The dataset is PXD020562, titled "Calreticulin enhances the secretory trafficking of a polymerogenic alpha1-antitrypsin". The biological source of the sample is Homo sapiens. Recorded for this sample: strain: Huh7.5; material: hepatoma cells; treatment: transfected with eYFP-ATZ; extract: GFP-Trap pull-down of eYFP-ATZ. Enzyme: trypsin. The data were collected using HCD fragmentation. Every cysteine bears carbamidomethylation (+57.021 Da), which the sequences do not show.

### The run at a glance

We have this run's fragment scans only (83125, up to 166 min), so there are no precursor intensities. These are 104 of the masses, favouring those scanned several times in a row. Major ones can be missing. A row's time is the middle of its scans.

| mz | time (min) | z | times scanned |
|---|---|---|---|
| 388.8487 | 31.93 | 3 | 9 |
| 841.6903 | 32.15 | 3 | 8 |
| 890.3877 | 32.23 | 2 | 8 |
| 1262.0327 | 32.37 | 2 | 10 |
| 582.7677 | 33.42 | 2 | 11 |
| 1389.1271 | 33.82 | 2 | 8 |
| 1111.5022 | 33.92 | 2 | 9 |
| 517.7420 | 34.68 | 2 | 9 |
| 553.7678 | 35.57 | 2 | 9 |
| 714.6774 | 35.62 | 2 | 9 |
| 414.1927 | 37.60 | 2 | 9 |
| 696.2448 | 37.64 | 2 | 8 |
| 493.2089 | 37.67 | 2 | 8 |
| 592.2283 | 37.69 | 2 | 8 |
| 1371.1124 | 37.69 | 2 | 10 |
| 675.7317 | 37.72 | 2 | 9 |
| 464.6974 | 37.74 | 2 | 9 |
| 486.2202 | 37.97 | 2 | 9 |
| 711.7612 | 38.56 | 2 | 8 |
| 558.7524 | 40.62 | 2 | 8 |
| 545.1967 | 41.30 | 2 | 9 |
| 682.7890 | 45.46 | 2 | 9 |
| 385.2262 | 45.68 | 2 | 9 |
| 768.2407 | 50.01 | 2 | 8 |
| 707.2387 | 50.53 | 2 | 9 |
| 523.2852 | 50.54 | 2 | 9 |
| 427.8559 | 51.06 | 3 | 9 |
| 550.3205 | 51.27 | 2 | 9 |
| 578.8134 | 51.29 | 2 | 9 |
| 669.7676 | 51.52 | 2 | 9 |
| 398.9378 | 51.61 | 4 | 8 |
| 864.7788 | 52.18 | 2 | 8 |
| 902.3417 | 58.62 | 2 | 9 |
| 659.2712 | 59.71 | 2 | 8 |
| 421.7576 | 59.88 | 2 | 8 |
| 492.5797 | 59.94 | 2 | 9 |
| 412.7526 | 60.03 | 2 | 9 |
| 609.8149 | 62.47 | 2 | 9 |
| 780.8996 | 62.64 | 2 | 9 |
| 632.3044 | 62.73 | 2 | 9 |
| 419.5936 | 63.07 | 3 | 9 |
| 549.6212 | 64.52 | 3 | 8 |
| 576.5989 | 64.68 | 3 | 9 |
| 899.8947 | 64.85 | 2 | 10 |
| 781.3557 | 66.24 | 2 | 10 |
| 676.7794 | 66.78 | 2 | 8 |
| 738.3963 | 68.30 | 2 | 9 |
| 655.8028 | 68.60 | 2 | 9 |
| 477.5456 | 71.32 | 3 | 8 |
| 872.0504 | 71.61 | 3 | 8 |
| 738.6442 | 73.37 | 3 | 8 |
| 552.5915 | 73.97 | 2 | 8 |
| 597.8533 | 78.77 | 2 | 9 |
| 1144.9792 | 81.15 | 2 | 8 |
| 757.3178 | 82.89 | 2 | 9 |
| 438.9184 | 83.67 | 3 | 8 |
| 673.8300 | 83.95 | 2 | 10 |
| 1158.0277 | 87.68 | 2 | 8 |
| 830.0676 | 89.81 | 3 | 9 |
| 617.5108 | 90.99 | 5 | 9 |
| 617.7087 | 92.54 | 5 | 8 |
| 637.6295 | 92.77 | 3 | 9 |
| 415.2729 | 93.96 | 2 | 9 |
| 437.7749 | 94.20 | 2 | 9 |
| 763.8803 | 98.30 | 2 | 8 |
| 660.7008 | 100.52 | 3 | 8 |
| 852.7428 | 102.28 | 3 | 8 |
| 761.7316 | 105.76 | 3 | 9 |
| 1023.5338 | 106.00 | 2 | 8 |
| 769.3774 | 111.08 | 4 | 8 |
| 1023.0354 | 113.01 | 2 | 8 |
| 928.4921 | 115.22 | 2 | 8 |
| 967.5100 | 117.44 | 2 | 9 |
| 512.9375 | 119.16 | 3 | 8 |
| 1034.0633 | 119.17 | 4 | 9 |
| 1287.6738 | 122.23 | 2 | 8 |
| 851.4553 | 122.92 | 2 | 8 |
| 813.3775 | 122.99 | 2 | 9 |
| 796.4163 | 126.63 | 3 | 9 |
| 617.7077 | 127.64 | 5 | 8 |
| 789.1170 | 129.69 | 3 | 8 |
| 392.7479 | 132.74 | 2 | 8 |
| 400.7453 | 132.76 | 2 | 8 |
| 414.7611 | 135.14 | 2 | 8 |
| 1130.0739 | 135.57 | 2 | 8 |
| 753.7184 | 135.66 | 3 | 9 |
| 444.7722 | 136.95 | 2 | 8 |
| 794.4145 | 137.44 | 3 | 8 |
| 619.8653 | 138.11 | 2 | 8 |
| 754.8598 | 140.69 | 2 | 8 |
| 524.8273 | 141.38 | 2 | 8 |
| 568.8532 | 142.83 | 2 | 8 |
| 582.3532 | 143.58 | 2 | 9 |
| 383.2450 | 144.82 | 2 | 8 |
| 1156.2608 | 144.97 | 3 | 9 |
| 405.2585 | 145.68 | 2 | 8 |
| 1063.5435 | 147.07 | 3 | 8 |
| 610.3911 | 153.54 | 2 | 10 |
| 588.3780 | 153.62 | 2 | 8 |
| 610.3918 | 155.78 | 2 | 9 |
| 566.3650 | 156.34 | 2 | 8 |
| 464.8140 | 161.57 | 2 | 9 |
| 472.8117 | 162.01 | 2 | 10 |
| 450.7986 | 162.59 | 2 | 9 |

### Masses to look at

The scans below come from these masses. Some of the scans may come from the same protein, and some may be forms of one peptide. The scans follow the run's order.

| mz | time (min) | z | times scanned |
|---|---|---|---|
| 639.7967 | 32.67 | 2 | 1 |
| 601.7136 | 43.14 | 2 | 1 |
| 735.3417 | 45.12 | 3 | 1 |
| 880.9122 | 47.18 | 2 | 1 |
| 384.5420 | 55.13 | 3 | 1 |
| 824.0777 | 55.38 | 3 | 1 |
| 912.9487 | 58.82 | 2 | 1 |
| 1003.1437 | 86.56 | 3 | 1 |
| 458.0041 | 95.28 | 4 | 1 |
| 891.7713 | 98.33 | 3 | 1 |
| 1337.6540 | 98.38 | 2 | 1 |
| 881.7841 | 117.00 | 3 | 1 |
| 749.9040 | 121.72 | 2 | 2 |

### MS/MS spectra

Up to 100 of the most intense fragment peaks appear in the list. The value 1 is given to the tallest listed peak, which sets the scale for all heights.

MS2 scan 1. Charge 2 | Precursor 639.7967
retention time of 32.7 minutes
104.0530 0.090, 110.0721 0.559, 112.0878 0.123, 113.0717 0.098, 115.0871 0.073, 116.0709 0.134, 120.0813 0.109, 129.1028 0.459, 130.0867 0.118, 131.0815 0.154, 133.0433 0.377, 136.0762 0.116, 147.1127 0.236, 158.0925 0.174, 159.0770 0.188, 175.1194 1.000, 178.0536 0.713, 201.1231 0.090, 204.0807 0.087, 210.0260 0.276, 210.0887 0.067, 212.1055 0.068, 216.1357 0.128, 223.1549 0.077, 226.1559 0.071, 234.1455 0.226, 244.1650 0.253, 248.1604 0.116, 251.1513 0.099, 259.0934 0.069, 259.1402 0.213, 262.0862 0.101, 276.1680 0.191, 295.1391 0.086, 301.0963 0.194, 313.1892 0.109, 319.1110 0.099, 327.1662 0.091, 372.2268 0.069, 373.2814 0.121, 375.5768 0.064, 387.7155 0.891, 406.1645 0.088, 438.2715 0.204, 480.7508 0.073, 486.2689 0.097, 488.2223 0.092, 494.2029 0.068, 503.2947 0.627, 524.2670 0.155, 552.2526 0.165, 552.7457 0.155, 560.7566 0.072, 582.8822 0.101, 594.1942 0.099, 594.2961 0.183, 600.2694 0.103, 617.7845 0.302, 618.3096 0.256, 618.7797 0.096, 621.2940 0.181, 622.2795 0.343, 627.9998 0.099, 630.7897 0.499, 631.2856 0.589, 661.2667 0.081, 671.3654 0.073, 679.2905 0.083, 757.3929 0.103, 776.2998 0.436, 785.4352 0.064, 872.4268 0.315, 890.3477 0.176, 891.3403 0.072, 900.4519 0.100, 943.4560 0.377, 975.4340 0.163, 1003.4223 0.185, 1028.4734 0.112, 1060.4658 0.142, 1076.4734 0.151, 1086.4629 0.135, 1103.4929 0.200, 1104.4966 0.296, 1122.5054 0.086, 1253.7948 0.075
Likeliest peptide: GTCADRDNLTR [99%]
From: Caspase-6 (CASP6, P55212)
Explained peaks: 112.0878 Imm-R-NH3 | 131.0815 a2 | 133.0433 Imm-C(cam) | 158.0925 y1-NH3 | 159.0770 b2 | 175.1194 y1 | 259.1402 y2-NH3 | 262.0862 TC internal | 276.1680 y2 | 301.0963 b3-H2O | 319.1110 b3 | 372.2268 y3-NH3 | 387.7155 y6++ | 480.7508 y8++ | 486.2689 y4-NH3 | 503.2947 y4 | 552.2526 y9-NH3++ | 552.7457 b10++ | 560.7566 y9++ | 618.3096 y5 | 630.7897 prec-H2O++ | 631.2856 prec-NH3++ | 661.2667 b6 | 757.3929 y6-NH3 | 776.2998 b7 | 872.4268 y7-NH3 | 890.3477 b8 | 943.4560 y8-NH3 | 975.4340 a9 | 1003.4223 b9 | 1086.4629 b10-H2O | 1103.4929 y9-NH3

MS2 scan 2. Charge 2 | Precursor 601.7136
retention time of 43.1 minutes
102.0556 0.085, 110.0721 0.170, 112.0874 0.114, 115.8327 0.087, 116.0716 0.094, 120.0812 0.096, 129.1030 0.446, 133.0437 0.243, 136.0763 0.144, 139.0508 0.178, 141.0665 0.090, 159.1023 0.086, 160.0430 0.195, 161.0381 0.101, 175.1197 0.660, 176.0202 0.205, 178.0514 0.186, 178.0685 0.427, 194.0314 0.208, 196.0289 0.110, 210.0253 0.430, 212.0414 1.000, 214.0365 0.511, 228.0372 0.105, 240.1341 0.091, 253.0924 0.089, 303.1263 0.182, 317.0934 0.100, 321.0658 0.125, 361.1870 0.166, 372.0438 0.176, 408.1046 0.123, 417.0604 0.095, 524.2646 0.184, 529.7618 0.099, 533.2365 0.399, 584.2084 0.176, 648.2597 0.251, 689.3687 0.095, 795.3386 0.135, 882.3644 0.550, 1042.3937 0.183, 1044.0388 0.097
Likeliest peptide: CCSFDGDADR [99%]
From: Phosphoacetylglucosamine mutase (PGM3, O95394)
Explained peaks: 112.0874 Imm-R-NH3 | 120.0812 Imm-F | 133.0437 a1 | 175.1197 y1 | 321.0658 b2 | 361.1870 y3 | 408.1046 b3 | 533.2365 y5 | 648.2597 y6 | 795.3386 y7 | 882.3644 y8 | 1042.3937 y9

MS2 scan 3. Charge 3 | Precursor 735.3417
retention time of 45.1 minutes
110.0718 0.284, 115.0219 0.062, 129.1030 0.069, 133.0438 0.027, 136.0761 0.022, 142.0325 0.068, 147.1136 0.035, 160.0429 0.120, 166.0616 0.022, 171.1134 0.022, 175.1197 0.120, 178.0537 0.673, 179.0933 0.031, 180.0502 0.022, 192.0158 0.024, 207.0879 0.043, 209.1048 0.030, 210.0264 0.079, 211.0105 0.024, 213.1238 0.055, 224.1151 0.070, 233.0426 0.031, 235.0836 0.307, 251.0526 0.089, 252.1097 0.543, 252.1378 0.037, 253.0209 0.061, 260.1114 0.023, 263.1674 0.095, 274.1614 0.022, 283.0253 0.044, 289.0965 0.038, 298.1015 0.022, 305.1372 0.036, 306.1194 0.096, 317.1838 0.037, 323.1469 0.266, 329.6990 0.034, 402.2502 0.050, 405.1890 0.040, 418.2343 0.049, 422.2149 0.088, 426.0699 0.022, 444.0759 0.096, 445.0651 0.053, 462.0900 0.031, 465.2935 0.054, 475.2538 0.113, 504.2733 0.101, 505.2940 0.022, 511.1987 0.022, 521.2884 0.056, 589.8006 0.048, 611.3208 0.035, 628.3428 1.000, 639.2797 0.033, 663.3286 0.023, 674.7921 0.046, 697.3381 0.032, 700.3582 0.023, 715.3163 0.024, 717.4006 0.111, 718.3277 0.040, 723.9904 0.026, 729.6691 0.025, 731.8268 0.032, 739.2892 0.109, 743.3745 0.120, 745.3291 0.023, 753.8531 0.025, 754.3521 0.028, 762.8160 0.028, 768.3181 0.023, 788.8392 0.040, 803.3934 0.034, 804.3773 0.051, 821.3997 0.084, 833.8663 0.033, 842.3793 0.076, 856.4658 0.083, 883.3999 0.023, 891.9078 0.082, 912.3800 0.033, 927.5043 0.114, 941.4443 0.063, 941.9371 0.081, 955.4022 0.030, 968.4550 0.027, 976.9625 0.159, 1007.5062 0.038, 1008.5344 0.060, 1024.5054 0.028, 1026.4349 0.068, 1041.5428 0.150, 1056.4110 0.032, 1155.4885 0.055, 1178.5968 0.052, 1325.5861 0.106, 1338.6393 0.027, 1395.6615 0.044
Likeliest peptide: NHAVVCQGCHNAIDPEVQR [99%]
From: Testin (TES, Q9UGI8)
Explained peaks: 110.0718 Imm-H | 133.0438 Imm-C(cam) | 171.1134 AV internal | 175.1197 y1 | 209.1048 HA internal | 224.1151 a2 | 235.0836 b2-NH3 | 252.1097 b2 | 252.1378 b5-H2O++ | 289.0965 CQ internal | 305.1372 b3-H2O | 306.1194 b3-NH3 | 323.1469 b3 | 402.2502 y3 | 405.1890 b7++ | 422.2149 b4 | 521.2884 b5 | 589.8006 y10++ | 611.3208 y5-NH3 | 628.3428 y5 | 639.2797 b11++ | 674.7921 b12++ | 729.6691 prec-NH3+++ | 743.3745 y6 | 753.8531 y13-NH3++ | 754.3521 y13-NH3++ isotope | 788.8392 b14++ | 833.8663 y14-NH3++ | 842.3793 y14++ | 856.4658 y7 | 883.3999 y15-NH3++ | 891.9078 y15++ | 927.5043 y8 | 941.4443 y16++ | 968.4550 y17-NH3++ | 976.9625 y17++ | 1024.5054 y9-NH3 | 1026.4349 b9 | 1041.5428 y9 | 1178.5968 y10 | 1338.6393 y11 | 1395.6615 y12

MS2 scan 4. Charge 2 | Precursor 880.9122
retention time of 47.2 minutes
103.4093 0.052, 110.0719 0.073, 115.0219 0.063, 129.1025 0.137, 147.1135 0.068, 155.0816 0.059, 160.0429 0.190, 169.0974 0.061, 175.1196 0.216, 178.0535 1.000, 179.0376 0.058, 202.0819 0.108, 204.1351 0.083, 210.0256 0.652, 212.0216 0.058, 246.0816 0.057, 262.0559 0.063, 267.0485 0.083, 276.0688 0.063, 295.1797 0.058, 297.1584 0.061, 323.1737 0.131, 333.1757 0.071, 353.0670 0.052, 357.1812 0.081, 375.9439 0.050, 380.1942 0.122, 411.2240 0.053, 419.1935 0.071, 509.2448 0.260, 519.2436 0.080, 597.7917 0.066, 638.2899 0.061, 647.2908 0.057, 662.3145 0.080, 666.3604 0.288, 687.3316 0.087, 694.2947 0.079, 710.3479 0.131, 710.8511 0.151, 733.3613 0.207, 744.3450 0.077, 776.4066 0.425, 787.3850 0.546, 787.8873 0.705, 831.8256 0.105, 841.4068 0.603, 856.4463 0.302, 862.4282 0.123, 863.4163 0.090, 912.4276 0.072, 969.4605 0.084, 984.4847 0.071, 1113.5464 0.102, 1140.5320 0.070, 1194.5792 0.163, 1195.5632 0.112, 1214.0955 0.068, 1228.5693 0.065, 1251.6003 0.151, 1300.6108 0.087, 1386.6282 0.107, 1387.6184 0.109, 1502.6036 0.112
Likeliest peptide: GEPGPAGPQGAPGPAGEEGK with an M+1 precursor [99%]
From: Collagen alpha-1(II) chain (COL2A1, P02458)
Explained peaks: 129.1025 y1-H2O | 147.1135 y1 | 204.1351 y2 | 323.1737 PGPA internal | 333.1757 y3 | 380.1942 PGPAG internal | 509.2448 b6 | 519.2436 y5 | 597.7917 y13++ | 687.3316 y7 | 710.3479 y16++ | 710.8511 y16++ isotope | 744.3450 y8 | 787.3850 y18++ | 787.8873 y18++ isotope | 841.4068 y9 | 969.4605 y11 | 1194.5792 y13 | 1251.6003 y14

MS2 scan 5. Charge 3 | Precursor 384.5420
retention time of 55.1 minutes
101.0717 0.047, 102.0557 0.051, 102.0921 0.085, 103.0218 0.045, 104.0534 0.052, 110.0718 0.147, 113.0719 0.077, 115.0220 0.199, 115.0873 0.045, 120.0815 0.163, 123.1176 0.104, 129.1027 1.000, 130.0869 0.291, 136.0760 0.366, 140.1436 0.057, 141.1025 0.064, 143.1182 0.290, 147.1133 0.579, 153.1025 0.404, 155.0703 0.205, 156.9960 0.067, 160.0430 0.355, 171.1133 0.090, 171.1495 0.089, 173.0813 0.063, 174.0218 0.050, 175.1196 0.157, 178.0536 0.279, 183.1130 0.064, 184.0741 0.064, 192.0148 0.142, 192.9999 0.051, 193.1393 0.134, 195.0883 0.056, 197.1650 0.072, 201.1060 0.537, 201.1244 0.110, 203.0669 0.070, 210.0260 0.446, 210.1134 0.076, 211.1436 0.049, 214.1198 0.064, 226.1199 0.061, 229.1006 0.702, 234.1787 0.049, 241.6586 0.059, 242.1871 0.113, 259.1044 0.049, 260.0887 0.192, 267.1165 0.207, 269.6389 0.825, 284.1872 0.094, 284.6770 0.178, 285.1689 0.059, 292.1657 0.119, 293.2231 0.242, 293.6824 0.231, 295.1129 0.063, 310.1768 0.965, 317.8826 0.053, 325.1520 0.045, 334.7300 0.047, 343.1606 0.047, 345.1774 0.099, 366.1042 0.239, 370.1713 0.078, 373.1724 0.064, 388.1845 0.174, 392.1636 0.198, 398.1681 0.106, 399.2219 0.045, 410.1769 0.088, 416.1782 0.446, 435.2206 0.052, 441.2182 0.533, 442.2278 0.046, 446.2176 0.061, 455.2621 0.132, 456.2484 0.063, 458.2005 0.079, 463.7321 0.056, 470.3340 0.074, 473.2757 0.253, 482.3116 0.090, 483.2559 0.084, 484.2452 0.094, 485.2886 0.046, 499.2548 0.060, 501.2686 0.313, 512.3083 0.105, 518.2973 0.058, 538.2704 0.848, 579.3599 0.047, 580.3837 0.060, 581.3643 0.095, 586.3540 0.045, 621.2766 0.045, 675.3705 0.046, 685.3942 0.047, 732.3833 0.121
Likeliest peptide: LKSDGIPMYK [99%]
From: Testin (TES, Q9UGI8)
Explained peaks: 104.0534 Imm-M | 129.1027 y1-H2O | 130.0869 y1-NH3 | 136.0760 Imm-Y | 147.1133 y1 | 242.1871 b2 | 260.0887 SDG internal | 269.6389 y4++ | 292.1657 y2-H2O | 310.1768 y2 | 373.1724 SDGI internal | 388.1845 KSDG internal | 392.1636 PMY internal | 441.2182 y3 | 473.2757 a5 | 483.2559 b5-H2O | 484.2452 b5-NH3 | 501.2686 b5 | 538.2704 y4

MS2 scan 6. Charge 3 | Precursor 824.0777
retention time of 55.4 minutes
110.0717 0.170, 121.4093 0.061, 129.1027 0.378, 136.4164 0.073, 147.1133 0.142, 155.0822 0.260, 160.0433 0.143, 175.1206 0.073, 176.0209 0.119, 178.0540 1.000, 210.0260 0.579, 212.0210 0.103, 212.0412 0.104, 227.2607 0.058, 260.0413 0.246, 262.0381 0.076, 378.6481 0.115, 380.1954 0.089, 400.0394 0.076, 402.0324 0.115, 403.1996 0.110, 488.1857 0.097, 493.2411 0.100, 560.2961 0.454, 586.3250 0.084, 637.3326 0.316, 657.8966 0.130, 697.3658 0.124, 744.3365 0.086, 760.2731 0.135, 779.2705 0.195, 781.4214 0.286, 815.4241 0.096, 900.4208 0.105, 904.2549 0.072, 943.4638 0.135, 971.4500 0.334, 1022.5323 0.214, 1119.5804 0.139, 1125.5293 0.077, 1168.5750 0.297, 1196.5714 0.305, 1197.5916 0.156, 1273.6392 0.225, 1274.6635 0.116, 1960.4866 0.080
Likeliest peptide: GDRGETGAVGAPGAPGPPGSPGPAGPTGK with an M+1 precursor [90%]
From: Collagen alpha-1(II) chain (COL2A1, P02458)
Explained peaks: 129.1027 y1-H2O | 147.1133 y1 | 380.1954 PGAPG internal | 493.2411 PGPPGS internal | 560.2961 y13++ | 637.3326 y15++ | 744.3365 b8 | 781.4214 y9 | 900.4208 b10 | 943.4638 a11 | 971.4500 b11 | 1022.5323 y12 | 1119.5804 y13 | 1125.5293 b13 | 1168.5750 a14 | 1196.5714 b14 | 1197.5916 y28-H2O++

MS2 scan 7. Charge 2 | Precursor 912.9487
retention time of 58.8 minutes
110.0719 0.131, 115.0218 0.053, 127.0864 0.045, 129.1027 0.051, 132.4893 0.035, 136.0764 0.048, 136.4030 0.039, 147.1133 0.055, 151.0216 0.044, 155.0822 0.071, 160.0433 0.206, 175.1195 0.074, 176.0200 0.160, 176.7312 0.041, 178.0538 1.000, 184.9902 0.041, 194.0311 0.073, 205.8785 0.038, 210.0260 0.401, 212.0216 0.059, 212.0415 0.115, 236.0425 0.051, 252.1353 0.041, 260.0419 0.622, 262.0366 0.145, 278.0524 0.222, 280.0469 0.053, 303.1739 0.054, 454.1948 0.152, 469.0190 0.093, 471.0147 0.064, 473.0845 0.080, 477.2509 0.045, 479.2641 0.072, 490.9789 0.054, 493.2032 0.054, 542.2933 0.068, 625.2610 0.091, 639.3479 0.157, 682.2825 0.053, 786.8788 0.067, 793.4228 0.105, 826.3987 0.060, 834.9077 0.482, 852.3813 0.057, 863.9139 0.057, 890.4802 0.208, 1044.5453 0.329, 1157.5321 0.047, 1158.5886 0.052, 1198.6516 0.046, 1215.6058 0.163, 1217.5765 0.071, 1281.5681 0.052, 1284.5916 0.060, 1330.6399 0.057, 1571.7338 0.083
Likeliest peptide: VGPPGSN(+0.98)GNPGPPGPPGPSGK [99%]
From: Collagen alpha-1(II) chain (COL2A1, P02458)
Explained peaks: 129.1027 a2 | 147.1133 y1 | 252.1353 GPP internal | 454.1948 PPGSN(+0.98) internal | 477.2509 b6-H2O | 542.2933 y6 | 639.3479 y7 | 793.4228 y9 | 826.3987 y19-NH3++ | 834.9077 y19++ | 890.4802 y10 | 1044.5453 y12 | 1158.5886 y13 | 1215.6058 y14 | 1330.6399 y15 | 1571.7338 y18

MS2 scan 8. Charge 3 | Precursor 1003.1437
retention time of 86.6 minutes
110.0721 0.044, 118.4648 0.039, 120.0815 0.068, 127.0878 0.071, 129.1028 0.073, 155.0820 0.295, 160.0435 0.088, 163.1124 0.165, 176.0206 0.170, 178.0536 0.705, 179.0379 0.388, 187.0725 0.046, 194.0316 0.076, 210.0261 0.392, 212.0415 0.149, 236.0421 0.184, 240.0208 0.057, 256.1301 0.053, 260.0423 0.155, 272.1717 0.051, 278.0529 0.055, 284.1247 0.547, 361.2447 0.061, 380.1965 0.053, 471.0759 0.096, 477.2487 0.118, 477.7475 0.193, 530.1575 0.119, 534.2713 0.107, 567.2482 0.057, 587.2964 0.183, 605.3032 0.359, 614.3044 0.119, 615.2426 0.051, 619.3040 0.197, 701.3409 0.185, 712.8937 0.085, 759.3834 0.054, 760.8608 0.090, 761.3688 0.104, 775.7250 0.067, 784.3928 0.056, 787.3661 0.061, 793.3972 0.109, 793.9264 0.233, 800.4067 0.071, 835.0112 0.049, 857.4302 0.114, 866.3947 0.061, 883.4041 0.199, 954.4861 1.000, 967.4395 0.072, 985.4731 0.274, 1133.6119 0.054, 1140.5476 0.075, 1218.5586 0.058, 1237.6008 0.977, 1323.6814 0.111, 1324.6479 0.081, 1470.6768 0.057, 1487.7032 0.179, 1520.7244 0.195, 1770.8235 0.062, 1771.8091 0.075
Likeliest peptide: GPPGPAGAPGPQGFQGNPGEPGEPGVSGPMGPR [90%]
From: Collagen alpha-1(II) chain (COL2A1, P02458)
Explained peaks: 120.0815 Imm-F | 127.0878 a2 | 155.0820 b2 | 187.0725 GE internal | 272.1717 y2 | 284.1247 PGE internal | 380.1965 PGPQ internal | 477.2487 b6 | 477.7475 y10++ | 534.2713 b7 | 587.2964 b8-H2O | 605.3032 b8 | 614.3044 y6 | 619.3040 y13++ | 701.3409 y7 | 759.3834 b10 | 760.8608 y16++ | 761.3688 y16++ isotope | 800.4067 y8 | 857.4302 y9 | 954.4861 y10 | 1140.5476 y12 | 1237.6008 y13 | 1470.6768 b17-NH3 | 1487.7032 b17 | 1520.7244 y16 | 1770.8235 b20

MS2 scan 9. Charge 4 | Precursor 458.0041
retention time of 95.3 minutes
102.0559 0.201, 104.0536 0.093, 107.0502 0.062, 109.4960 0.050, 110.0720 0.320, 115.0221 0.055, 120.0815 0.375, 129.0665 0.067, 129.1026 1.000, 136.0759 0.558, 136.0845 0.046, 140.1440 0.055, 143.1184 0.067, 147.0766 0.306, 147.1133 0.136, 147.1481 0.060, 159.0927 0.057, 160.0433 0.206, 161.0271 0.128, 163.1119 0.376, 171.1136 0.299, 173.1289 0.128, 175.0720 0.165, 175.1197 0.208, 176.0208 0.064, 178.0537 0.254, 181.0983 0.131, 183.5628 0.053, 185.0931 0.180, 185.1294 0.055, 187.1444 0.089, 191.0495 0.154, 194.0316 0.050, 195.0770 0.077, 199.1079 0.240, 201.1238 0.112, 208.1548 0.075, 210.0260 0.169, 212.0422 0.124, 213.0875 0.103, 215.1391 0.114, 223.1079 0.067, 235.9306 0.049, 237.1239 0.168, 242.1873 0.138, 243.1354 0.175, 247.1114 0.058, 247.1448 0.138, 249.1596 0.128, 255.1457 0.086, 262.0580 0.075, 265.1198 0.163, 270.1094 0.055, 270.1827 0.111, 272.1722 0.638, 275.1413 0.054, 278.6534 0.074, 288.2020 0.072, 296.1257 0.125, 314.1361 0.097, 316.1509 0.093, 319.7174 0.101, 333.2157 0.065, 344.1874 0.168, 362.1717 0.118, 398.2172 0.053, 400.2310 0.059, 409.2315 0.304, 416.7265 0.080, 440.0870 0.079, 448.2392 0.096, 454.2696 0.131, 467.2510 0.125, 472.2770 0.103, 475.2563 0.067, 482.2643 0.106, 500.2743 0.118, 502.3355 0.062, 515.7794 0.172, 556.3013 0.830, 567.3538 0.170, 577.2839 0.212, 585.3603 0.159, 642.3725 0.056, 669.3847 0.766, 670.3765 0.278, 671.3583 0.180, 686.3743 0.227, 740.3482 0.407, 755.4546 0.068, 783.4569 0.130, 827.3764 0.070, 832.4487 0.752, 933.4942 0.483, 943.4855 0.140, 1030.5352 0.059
Likeliest peptide: IKLETVDPTYIFHPR [99%]
From: Ubiquitin conjugation factor E4 B (UBE4B, O95155)
Explained peaks: 102.0559 Imm-E | 110.0720 Imm-H | 120.0815 Imm-F | 136.0759 Imm-Y | 175.1197 y1 | 242.1873 b2 | 255.1457 y2-NH3 | 272.1722 y2 | 278.6534 y4++ | 296.1257 DPT-H2O internal | 314.1361 DPT internal | 316.1509 TVD internal | 344.1874 y8+++ | 362.1717 PTY internal | 398.2172 IFH internal | 400.2310 b7++ | 409.2315 y3 | 416.7265 y6++ | 467.2510 y7++ | 472.2770 KLET internal | 475.2563 PTYI internal | 515.7794 y8++ | 556.3013 y4 | 567.3538 b5-H2O | 585.3603 b5 | 669.3847 y5 | 832.4487 y6 | 933.4942 y7

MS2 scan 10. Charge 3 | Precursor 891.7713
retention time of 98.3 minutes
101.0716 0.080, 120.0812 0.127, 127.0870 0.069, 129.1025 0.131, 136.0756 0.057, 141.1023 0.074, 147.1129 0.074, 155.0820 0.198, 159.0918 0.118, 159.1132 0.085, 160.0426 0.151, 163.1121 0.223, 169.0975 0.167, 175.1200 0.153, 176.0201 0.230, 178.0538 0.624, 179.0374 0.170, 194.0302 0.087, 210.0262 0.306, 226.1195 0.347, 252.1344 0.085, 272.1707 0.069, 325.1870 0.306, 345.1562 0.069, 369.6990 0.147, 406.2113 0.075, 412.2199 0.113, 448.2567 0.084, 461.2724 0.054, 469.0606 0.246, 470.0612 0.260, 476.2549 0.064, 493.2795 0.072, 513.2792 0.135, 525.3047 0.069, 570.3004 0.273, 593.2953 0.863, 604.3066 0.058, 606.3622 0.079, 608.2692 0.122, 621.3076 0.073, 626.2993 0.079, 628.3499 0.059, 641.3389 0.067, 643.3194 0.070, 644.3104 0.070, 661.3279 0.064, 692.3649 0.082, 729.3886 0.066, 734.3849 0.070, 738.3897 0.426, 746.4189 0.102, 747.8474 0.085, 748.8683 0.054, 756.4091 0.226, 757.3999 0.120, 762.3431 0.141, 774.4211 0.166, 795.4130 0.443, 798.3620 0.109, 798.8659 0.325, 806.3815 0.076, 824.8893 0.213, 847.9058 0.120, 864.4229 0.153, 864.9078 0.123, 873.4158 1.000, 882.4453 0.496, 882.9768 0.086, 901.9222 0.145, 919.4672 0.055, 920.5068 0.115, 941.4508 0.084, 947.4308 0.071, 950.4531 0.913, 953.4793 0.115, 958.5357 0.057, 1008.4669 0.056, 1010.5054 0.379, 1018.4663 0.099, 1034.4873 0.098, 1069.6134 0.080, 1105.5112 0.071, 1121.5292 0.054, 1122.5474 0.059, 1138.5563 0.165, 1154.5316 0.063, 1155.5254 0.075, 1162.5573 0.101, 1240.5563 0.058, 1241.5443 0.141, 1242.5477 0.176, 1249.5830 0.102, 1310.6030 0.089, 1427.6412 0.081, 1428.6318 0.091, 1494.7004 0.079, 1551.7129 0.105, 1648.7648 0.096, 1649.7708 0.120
Likeliest peptide: GFTGLQGLPGPPGPSGDQGASGPAGPSGPR [99%]
From: Collagen alpha-1(II) chain (COL2A1, P02458)
Explained peaks: 101.0716 Imm-Q | 120.0812 Imm-F | 127.0870 PG-CO internal | 141.1023 PA-CO internal | 155.0820 PG internal | 169.0975 PA internal | 175.1200 y1 | 226.1195 GPA internal | 252.1344 PGP internal | 272.1707 y2 | 325.1870 GLPG internal | 345.1562 b4-H2O | 369.6990 y8++ | 406.2113 PGPPG internal | 448.2567 a5 | 476.2549 b5 | 513.2792 y5 | 570.3004 y6 | 604.3066 b6 | 641.3389 y7 | 643.3194 b7-H2O | 644.3104 b7-NH3 | 661.3279 b7 | 738.3897 y8 | 746.4189 a8 | 747.8474 y17++ | 756.4091 b8-H2O | 757.3999 b8-NH3 | 774.4211 b8 | 795.4130 y9 | 824.8893 y19++ | 864.4229 y10-H2O | 864.9078 y20-NH3++ | 873.4158 y20++ | 882.4453 y10 | 901.9222 y21++ | 941.4508 y22-H2O++ | 950.4531 y22++ | 953.4793 y11 | 1010.5054 y12 | 1121.5292 y13-NH3 | 1138.5563 y13 | 1310.6030 y15 | 1494.7004 y17 | 1551.7129 y18 | 1648.7648 y19 | 1649.7708 y19 isotope

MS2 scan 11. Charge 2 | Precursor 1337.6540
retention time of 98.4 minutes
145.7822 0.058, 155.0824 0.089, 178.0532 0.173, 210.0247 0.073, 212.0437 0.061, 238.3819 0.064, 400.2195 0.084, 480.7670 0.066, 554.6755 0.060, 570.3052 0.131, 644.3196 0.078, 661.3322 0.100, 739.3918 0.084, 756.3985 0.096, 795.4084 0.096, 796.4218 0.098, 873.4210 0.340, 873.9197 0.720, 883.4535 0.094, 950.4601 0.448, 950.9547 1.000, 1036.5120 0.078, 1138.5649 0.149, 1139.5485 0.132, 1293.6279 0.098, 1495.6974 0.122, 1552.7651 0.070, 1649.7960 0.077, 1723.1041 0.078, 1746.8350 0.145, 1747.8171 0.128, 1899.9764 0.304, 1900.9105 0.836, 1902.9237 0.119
Likeliest peptide: GFTGLQGLPGPPGPSGDQ(+0.98)GASGPAGPSGPR [40%] or none of these [60%]
From: Collagen alpha-1(II) chain (COL2A1, P02458), if the peptide is right
Explained peaks: 155.0824 PG internal | 570.3052 y6 | 644.3196 b7-NH3 | 661.3322 b7 | 756.3985 b8-H2O | 795.4084 y9 | 873.9197 y20++ | 950.9547 y22++ | 1139.5485 y13 | 1495.6974 y17 | 1649.7960 y19 | 1746.8350 y20 | 1900.9105 y22

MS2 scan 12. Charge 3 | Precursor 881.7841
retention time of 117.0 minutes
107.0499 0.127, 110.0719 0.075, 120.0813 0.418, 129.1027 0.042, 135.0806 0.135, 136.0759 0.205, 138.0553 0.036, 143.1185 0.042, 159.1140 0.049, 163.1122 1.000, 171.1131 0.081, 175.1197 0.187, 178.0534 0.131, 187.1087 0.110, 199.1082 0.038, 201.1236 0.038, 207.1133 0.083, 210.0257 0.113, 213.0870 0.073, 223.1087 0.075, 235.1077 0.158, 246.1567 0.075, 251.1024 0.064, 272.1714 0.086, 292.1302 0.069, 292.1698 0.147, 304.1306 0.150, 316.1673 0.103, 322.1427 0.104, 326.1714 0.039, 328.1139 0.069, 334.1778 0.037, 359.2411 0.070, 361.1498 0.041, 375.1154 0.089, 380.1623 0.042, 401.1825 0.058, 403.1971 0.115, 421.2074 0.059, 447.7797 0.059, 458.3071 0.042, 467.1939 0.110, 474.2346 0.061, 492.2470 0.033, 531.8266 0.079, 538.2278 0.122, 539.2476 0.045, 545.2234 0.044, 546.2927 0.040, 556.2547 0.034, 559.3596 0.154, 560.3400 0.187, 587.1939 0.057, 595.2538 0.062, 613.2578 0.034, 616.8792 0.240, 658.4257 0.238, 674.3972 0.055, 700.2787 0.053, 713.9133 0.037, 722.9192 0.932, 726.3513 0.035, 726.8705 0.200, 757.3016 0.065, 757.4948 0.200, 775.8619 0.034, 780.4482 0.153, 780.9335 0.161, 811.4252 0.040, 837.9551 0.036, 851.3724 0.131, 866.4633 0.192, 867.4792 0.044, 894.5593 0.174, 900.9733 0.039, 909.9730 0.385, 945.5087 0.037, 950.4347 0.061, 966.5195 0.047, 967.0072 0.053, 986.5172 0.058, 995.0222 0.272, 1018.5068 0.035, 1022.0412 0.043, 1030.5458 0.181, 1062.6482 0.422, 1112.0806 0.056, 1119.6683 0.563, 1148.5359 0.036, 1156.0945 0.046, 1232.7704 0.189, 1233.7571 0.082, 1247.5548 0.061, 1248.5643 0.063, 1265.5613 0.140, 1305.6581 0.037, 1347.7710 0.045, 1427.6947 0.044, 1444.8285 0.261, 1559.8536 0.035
Likeliest peptide: VSFSYAGLSGDDPDLGPAHVVTVIAR [99%]
From: Transmembrane protein 43 (TMEM43, Q9BTV4)
Explained peaks: 110.0719 Imm-H | 120.0813 Imm-F | 136.0759 Imm-Y | 143.1185 GL-CO internal | 159.1140 a2 | 171.1131 GL internal | 175.1197 y1 | 187.1087 b2 | 201.1236 LS internal | 207.1133 SF-CO internal | 213.0870 DP internal | 223.1087 SY-CO internal | 235.1077 SF internal | 246.1567 y2 | 251.1024 SY internal | 292.1302 YAG internal | 304.1306 SFS-H2O internal | 316.1673 b3-H2O | 322.1427 SFS internal | 326.1714 PDL internal | 328.1139 DDP internal | 334.1778 b3 | 359.2411 y3 | 375.1154 SGDD internal | 403.1971 b4-H2O | 421.2074 b4 | 447.7797 y8++ | 458.3071 y4 | 531.8266 y10++ | 559.3596 y5 | 560.3400 y11++ | 616.8792 y12++ | 658.4257 y6 | 674.3972 y13++ | 713.9133 y14-H2O++ | 722.9192 y14++ | 757.4948 y7 | 837.9551 y16++ | 866.4633 y17++ | 894.5593 y8 | 900.9733 y18-H2O++ | 909.9730 y18++ | 966.5195 y19++ | 986.5172 y20-NH3++ | 995.0222 y20++ | 1022.0412 y21-NH3++ | 1030.5458 y21++ | 1062.6482 y10 | 1112.0806 y22++ | 1119.6683 y11 | 1232.7704 y12 | 1347.7710 y13 | 1444.8285 y14 | 1559.8536 y15

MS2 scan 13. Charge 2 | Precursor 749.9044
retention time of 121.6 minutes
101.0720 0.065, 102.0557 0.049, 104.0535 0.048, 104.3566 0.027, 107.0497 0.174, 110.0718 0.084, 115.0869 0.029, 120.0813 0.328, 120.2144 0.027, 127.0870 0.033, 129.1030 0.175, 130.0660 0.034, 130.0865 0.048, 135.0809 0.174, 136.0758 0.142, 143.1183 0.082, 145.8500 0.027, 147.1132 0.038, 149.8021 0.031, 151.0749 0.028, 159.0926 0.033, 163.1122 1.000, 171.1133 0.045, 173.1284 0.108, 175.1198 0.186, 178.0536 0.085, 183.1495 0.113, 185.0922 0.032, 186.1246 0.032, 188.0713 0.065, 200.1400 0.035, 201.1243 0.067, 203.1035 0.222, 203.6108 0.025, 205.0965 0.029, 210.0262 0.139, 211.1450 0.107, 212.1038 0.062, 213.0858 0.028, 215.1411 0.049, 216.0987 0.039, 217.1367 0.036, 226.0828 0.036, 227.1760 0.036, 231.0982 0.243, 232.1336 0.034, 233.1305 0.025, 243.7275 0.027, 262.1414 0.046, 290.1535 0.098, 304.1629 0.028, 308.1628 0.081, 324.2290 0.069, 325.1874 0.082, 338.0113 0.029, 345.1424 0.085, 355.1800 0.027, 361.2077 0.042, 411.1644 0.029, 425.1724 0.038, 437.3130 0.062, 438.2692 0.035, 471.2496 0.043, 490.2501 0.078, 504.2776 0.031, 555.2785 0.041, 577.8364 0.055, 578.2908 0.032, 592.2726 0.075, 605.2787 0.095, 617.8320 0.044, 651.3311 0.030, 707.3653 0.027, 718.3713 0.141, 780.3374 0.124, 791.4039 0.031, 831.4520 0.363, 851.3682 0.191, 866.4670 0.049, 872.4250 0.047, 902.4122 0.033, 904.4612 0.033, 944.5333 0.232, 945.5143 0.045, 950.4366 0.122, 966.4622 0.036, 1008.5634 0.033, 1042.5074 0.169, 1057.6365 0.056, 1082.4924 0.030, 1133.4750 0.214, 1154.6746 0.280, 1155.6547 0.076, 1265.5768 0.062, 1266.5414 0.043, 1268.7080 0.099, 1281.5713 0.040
Likeliest peptide: TENPLILIDEVDK [99%]
From: Lon protease homolog, mitochondrial (LONP1, P36776)
Explained peaks: 102.0557 Imm-E | 129.1030 y1-H2O | 130.0865 y1-NH3 | 147.1132 y1 | 203.1035 a2 | 213.0858 b2-H2O | 231.0982 b2 | 262.1414 y2 | 324.2290 PLI internal | 325.1874 NPL internal | 345.1424 b3 | 361.2077 y3 | 425.1724 b4-NH3 | 437.3130 PLIL internal | 438.2692 NPLI internal | 471.2496 LIDE internal | 490.2501 y4 | 555.2785 b5 | 577.8364 y10++ | 605.2787 y5 | 651.3311 b6-NH3 | 718.3713 y6 | 831.4520 y7 | 944.5333 y8 | 1154.6746 y10 | 1268.7080 y11

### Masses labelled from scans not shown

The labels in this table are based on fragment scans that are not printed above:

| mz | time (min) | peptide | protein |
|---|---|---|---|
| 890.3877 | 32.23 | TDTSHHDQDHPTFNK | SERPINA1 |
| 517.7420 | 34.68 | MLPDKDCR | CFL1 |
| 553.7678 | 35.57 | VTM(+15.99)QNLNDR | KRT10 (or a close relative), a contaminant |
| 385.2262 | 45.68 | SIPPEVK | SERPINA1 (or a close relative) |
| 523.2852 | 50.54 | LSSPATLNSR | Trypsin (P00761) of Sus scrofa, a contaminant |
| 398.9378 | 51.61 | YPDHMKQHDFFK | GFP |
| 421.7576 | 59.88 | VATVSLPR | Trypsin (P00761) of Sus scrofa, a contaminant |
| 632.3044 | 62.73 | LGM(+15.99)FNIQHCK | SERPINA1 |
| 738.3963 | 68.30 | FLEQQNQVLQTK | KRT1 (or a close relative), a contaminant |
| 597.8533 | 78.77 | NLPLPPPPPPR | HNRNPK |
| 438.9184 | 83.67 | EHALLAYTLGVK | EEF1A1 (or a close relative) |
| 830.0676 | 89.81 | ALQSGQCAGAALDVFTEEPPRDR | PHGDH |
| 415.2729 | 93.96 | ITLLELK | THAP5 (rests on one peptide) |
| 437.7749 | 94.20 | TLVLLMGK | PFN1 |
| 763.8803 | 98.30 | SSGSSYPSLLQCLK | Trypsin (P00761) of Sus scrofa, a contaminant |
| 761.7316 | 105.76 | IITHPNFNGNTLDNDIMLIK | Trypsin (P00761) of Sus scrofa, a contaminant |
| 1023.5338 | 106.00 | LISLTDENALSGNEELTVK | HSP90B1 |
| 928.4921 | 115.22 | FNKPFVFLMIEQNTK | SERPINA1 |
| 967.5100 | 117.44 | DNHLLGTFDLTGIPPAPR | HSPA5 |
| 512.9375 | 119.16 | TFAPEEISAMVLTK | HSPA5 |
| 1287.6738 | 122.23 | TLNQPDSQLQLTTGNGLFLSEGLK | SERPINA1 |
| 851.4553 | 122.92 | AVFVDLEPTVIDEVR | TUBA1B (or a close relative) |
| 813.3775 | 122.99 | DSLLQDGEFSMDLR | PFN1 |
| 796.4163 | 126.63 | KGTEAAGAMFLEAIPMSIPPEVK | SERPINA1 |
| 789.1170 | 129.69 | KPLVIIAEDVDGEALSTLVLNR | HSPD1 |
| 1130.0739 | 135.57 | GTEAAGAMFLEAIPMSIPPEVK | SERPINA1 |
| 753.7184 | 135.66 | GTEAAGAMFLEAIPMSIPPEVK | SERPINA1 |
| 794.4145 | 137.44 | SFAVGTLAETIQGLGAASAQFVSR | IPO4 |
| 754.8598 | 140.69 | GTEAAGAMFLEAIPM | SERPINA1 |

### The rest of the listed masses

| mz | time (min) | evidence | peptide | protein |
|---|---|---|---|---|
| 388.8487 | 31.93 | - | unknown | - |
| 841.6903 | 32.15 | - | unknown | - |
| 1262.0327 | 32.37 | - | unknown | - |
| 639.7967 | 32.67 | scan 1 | GTCADRDNLTR | CASP6 |
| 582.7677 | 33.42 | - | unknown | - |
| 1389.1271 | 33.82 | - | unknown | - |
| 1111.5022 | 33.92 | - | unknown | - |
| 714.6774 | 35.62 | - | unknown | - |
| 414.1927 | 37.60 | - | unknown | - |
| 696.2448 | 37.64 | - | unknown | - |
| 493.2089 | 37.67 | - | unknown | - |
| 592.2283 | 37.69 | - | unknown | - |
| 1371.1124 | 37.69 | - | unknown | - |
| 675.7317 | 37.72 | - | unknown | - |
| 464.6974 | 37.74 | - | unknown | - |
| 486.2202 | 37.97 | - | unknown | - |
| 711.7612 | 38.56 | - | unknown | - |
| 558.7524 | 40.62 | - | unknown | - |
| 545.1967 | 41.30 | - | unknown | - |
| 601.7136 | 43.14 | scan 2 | CCSFDGDADR | PGM3 |
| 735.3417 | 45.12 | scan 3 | NHAVVCQGCHNAIDPEVQR | TES |
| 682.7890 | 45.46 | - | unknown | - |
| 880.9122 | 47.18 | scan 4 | GEPGPAGPQGAPGPAGEEGK with an M+1 precursor | COL2A1 |
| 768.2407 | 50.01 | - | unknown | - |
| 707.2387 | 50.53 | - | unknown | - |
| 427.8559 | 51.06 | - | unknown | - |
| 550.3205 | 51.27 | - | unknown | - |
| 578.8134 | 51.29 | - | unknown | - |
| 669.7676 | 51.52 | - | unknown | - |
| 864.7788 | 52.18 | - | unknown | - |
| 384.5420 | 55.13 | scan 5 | LKSDGIPMYK | TES |
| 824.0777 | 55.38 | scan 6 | GDRGETGAVGAPGAPGPPGSPGPAGPTGK with an M+1 precursor | COL2A1 |
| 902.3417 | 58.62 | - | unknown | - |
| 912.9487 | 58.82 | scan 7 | VGPPGSN(+0.98)GNPGPPGPPGPSGK | COL2A1 |
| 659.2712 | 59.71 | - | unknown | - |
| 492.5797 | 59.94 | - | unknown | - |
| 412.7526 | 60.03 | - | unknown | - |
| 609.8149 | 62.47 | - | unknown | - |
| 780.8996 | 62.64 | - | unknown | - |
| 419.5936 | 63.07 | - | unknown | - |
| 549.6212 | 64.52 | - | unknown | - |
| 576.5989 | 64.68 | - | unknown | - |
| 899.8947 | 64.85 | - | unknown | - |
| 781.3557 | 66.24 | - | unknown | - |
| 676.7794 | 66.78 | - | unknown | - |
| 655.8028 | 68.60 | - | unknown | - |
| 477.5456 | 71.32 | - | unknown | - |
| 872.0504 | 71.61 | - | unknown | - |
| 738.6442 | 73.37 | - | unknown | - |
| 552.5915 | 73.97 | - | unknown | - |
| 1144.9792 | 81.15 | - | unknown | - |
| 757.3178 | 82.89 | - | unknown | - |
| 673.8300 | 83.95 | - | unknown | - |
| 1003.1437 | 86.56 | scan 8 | GPPGPAGAPGPQGFQGNPGEPGEPGVSGPMGPR | COL2A1 |
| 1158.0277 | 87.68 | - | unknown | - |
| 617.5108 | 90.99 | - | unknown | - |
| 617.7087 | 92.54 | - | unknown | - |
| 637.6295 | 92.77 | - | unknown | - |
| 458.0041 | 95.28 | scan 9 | IKLETVDPTYIFHPR | UBE4B |
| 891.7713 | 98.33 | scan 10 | GFTGLQGLPGPPGPSGDQGASGPAGPSGPR | COL2A1 |
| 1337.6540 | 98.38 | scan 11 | GFTGLQGLPGPPGPSGDQ(+0.98)GASGPAGPSGPR (only a guess) | COL2A1, if the peptide is right |
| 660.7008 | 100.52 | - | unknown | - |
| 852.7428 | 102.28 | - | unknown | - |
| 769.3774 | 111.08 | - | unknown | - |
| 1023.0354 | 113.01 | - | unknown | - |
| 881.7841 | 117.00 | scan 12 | VSFSYAGLSGDDPDLGPAHVVTVIAR | TMEM43 |
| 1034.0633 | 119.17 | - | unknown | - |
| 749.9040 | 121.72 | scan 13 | TENPLILIDEVDK | LONP1 |
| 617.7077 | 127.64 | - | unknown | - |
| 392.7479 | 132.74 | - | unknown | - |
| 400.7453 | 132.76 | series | likely a PEG-type polymer or detergent, one of a series 44.026 Da apart in neutral mass | - |
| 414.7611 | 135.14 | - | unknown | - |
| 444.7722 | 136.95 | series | likely a PEG-type polymer or detergent, one of a series 44.026 Da apart in neutral mass | - |
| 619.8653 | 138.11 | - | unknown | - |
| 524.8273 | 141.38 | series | likely a PEG-type polymer or detergent, one of a series 44.026 Da apart in neutral mass | - |
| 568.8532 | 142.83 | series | likely a PEG-type polymer or detergent, one of a series 44.026 Da apart in neutral mass | - |
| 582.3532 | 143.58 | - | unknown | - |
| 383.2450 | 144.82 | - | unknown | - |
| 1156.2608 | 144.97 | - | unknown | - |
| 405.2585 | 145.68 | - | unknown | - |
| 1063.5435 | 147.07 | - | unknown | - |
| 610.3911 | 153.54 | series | likely a PEG-type polymer or detergent, one of a series 44.026 Da apart in neutral mass | - |
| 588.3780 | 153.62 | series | likely a PEG-type polymer or detergent, one of a series 44.026 Da apart in neutral mass | - |
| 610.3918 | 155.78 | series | likely a PEG-type polymer or detergent, one of a series 44.026 Da apart in neutral mass | - |
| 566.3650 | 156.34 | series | likely a PEG-type polymer or detergent, one of a series 44.026 Da apart in neutral mass | - |
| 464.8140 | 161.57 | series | likely a PEG-type polymer or detergent, one of a series 44.026 Da apart in neutral mass | - |
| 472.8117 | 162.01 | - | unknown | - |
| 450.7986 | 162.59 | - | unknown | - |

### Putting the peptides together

- Scans 3 and 5: 2 peptides of Testin (TES, Q9UGI8). These scans cover residues 79-88 and 356-374 of its 421 residues.
- Scans 4, 6, 7, 8 and 10: 5 peptides of Collagen alpha-1(II) chain (COL2A1, P02458). These scans cover residues 210-242, 471-490, 905-925, 1056-1084 and 1134-1163 of its 1487 residues. Scan 11 may belong here too.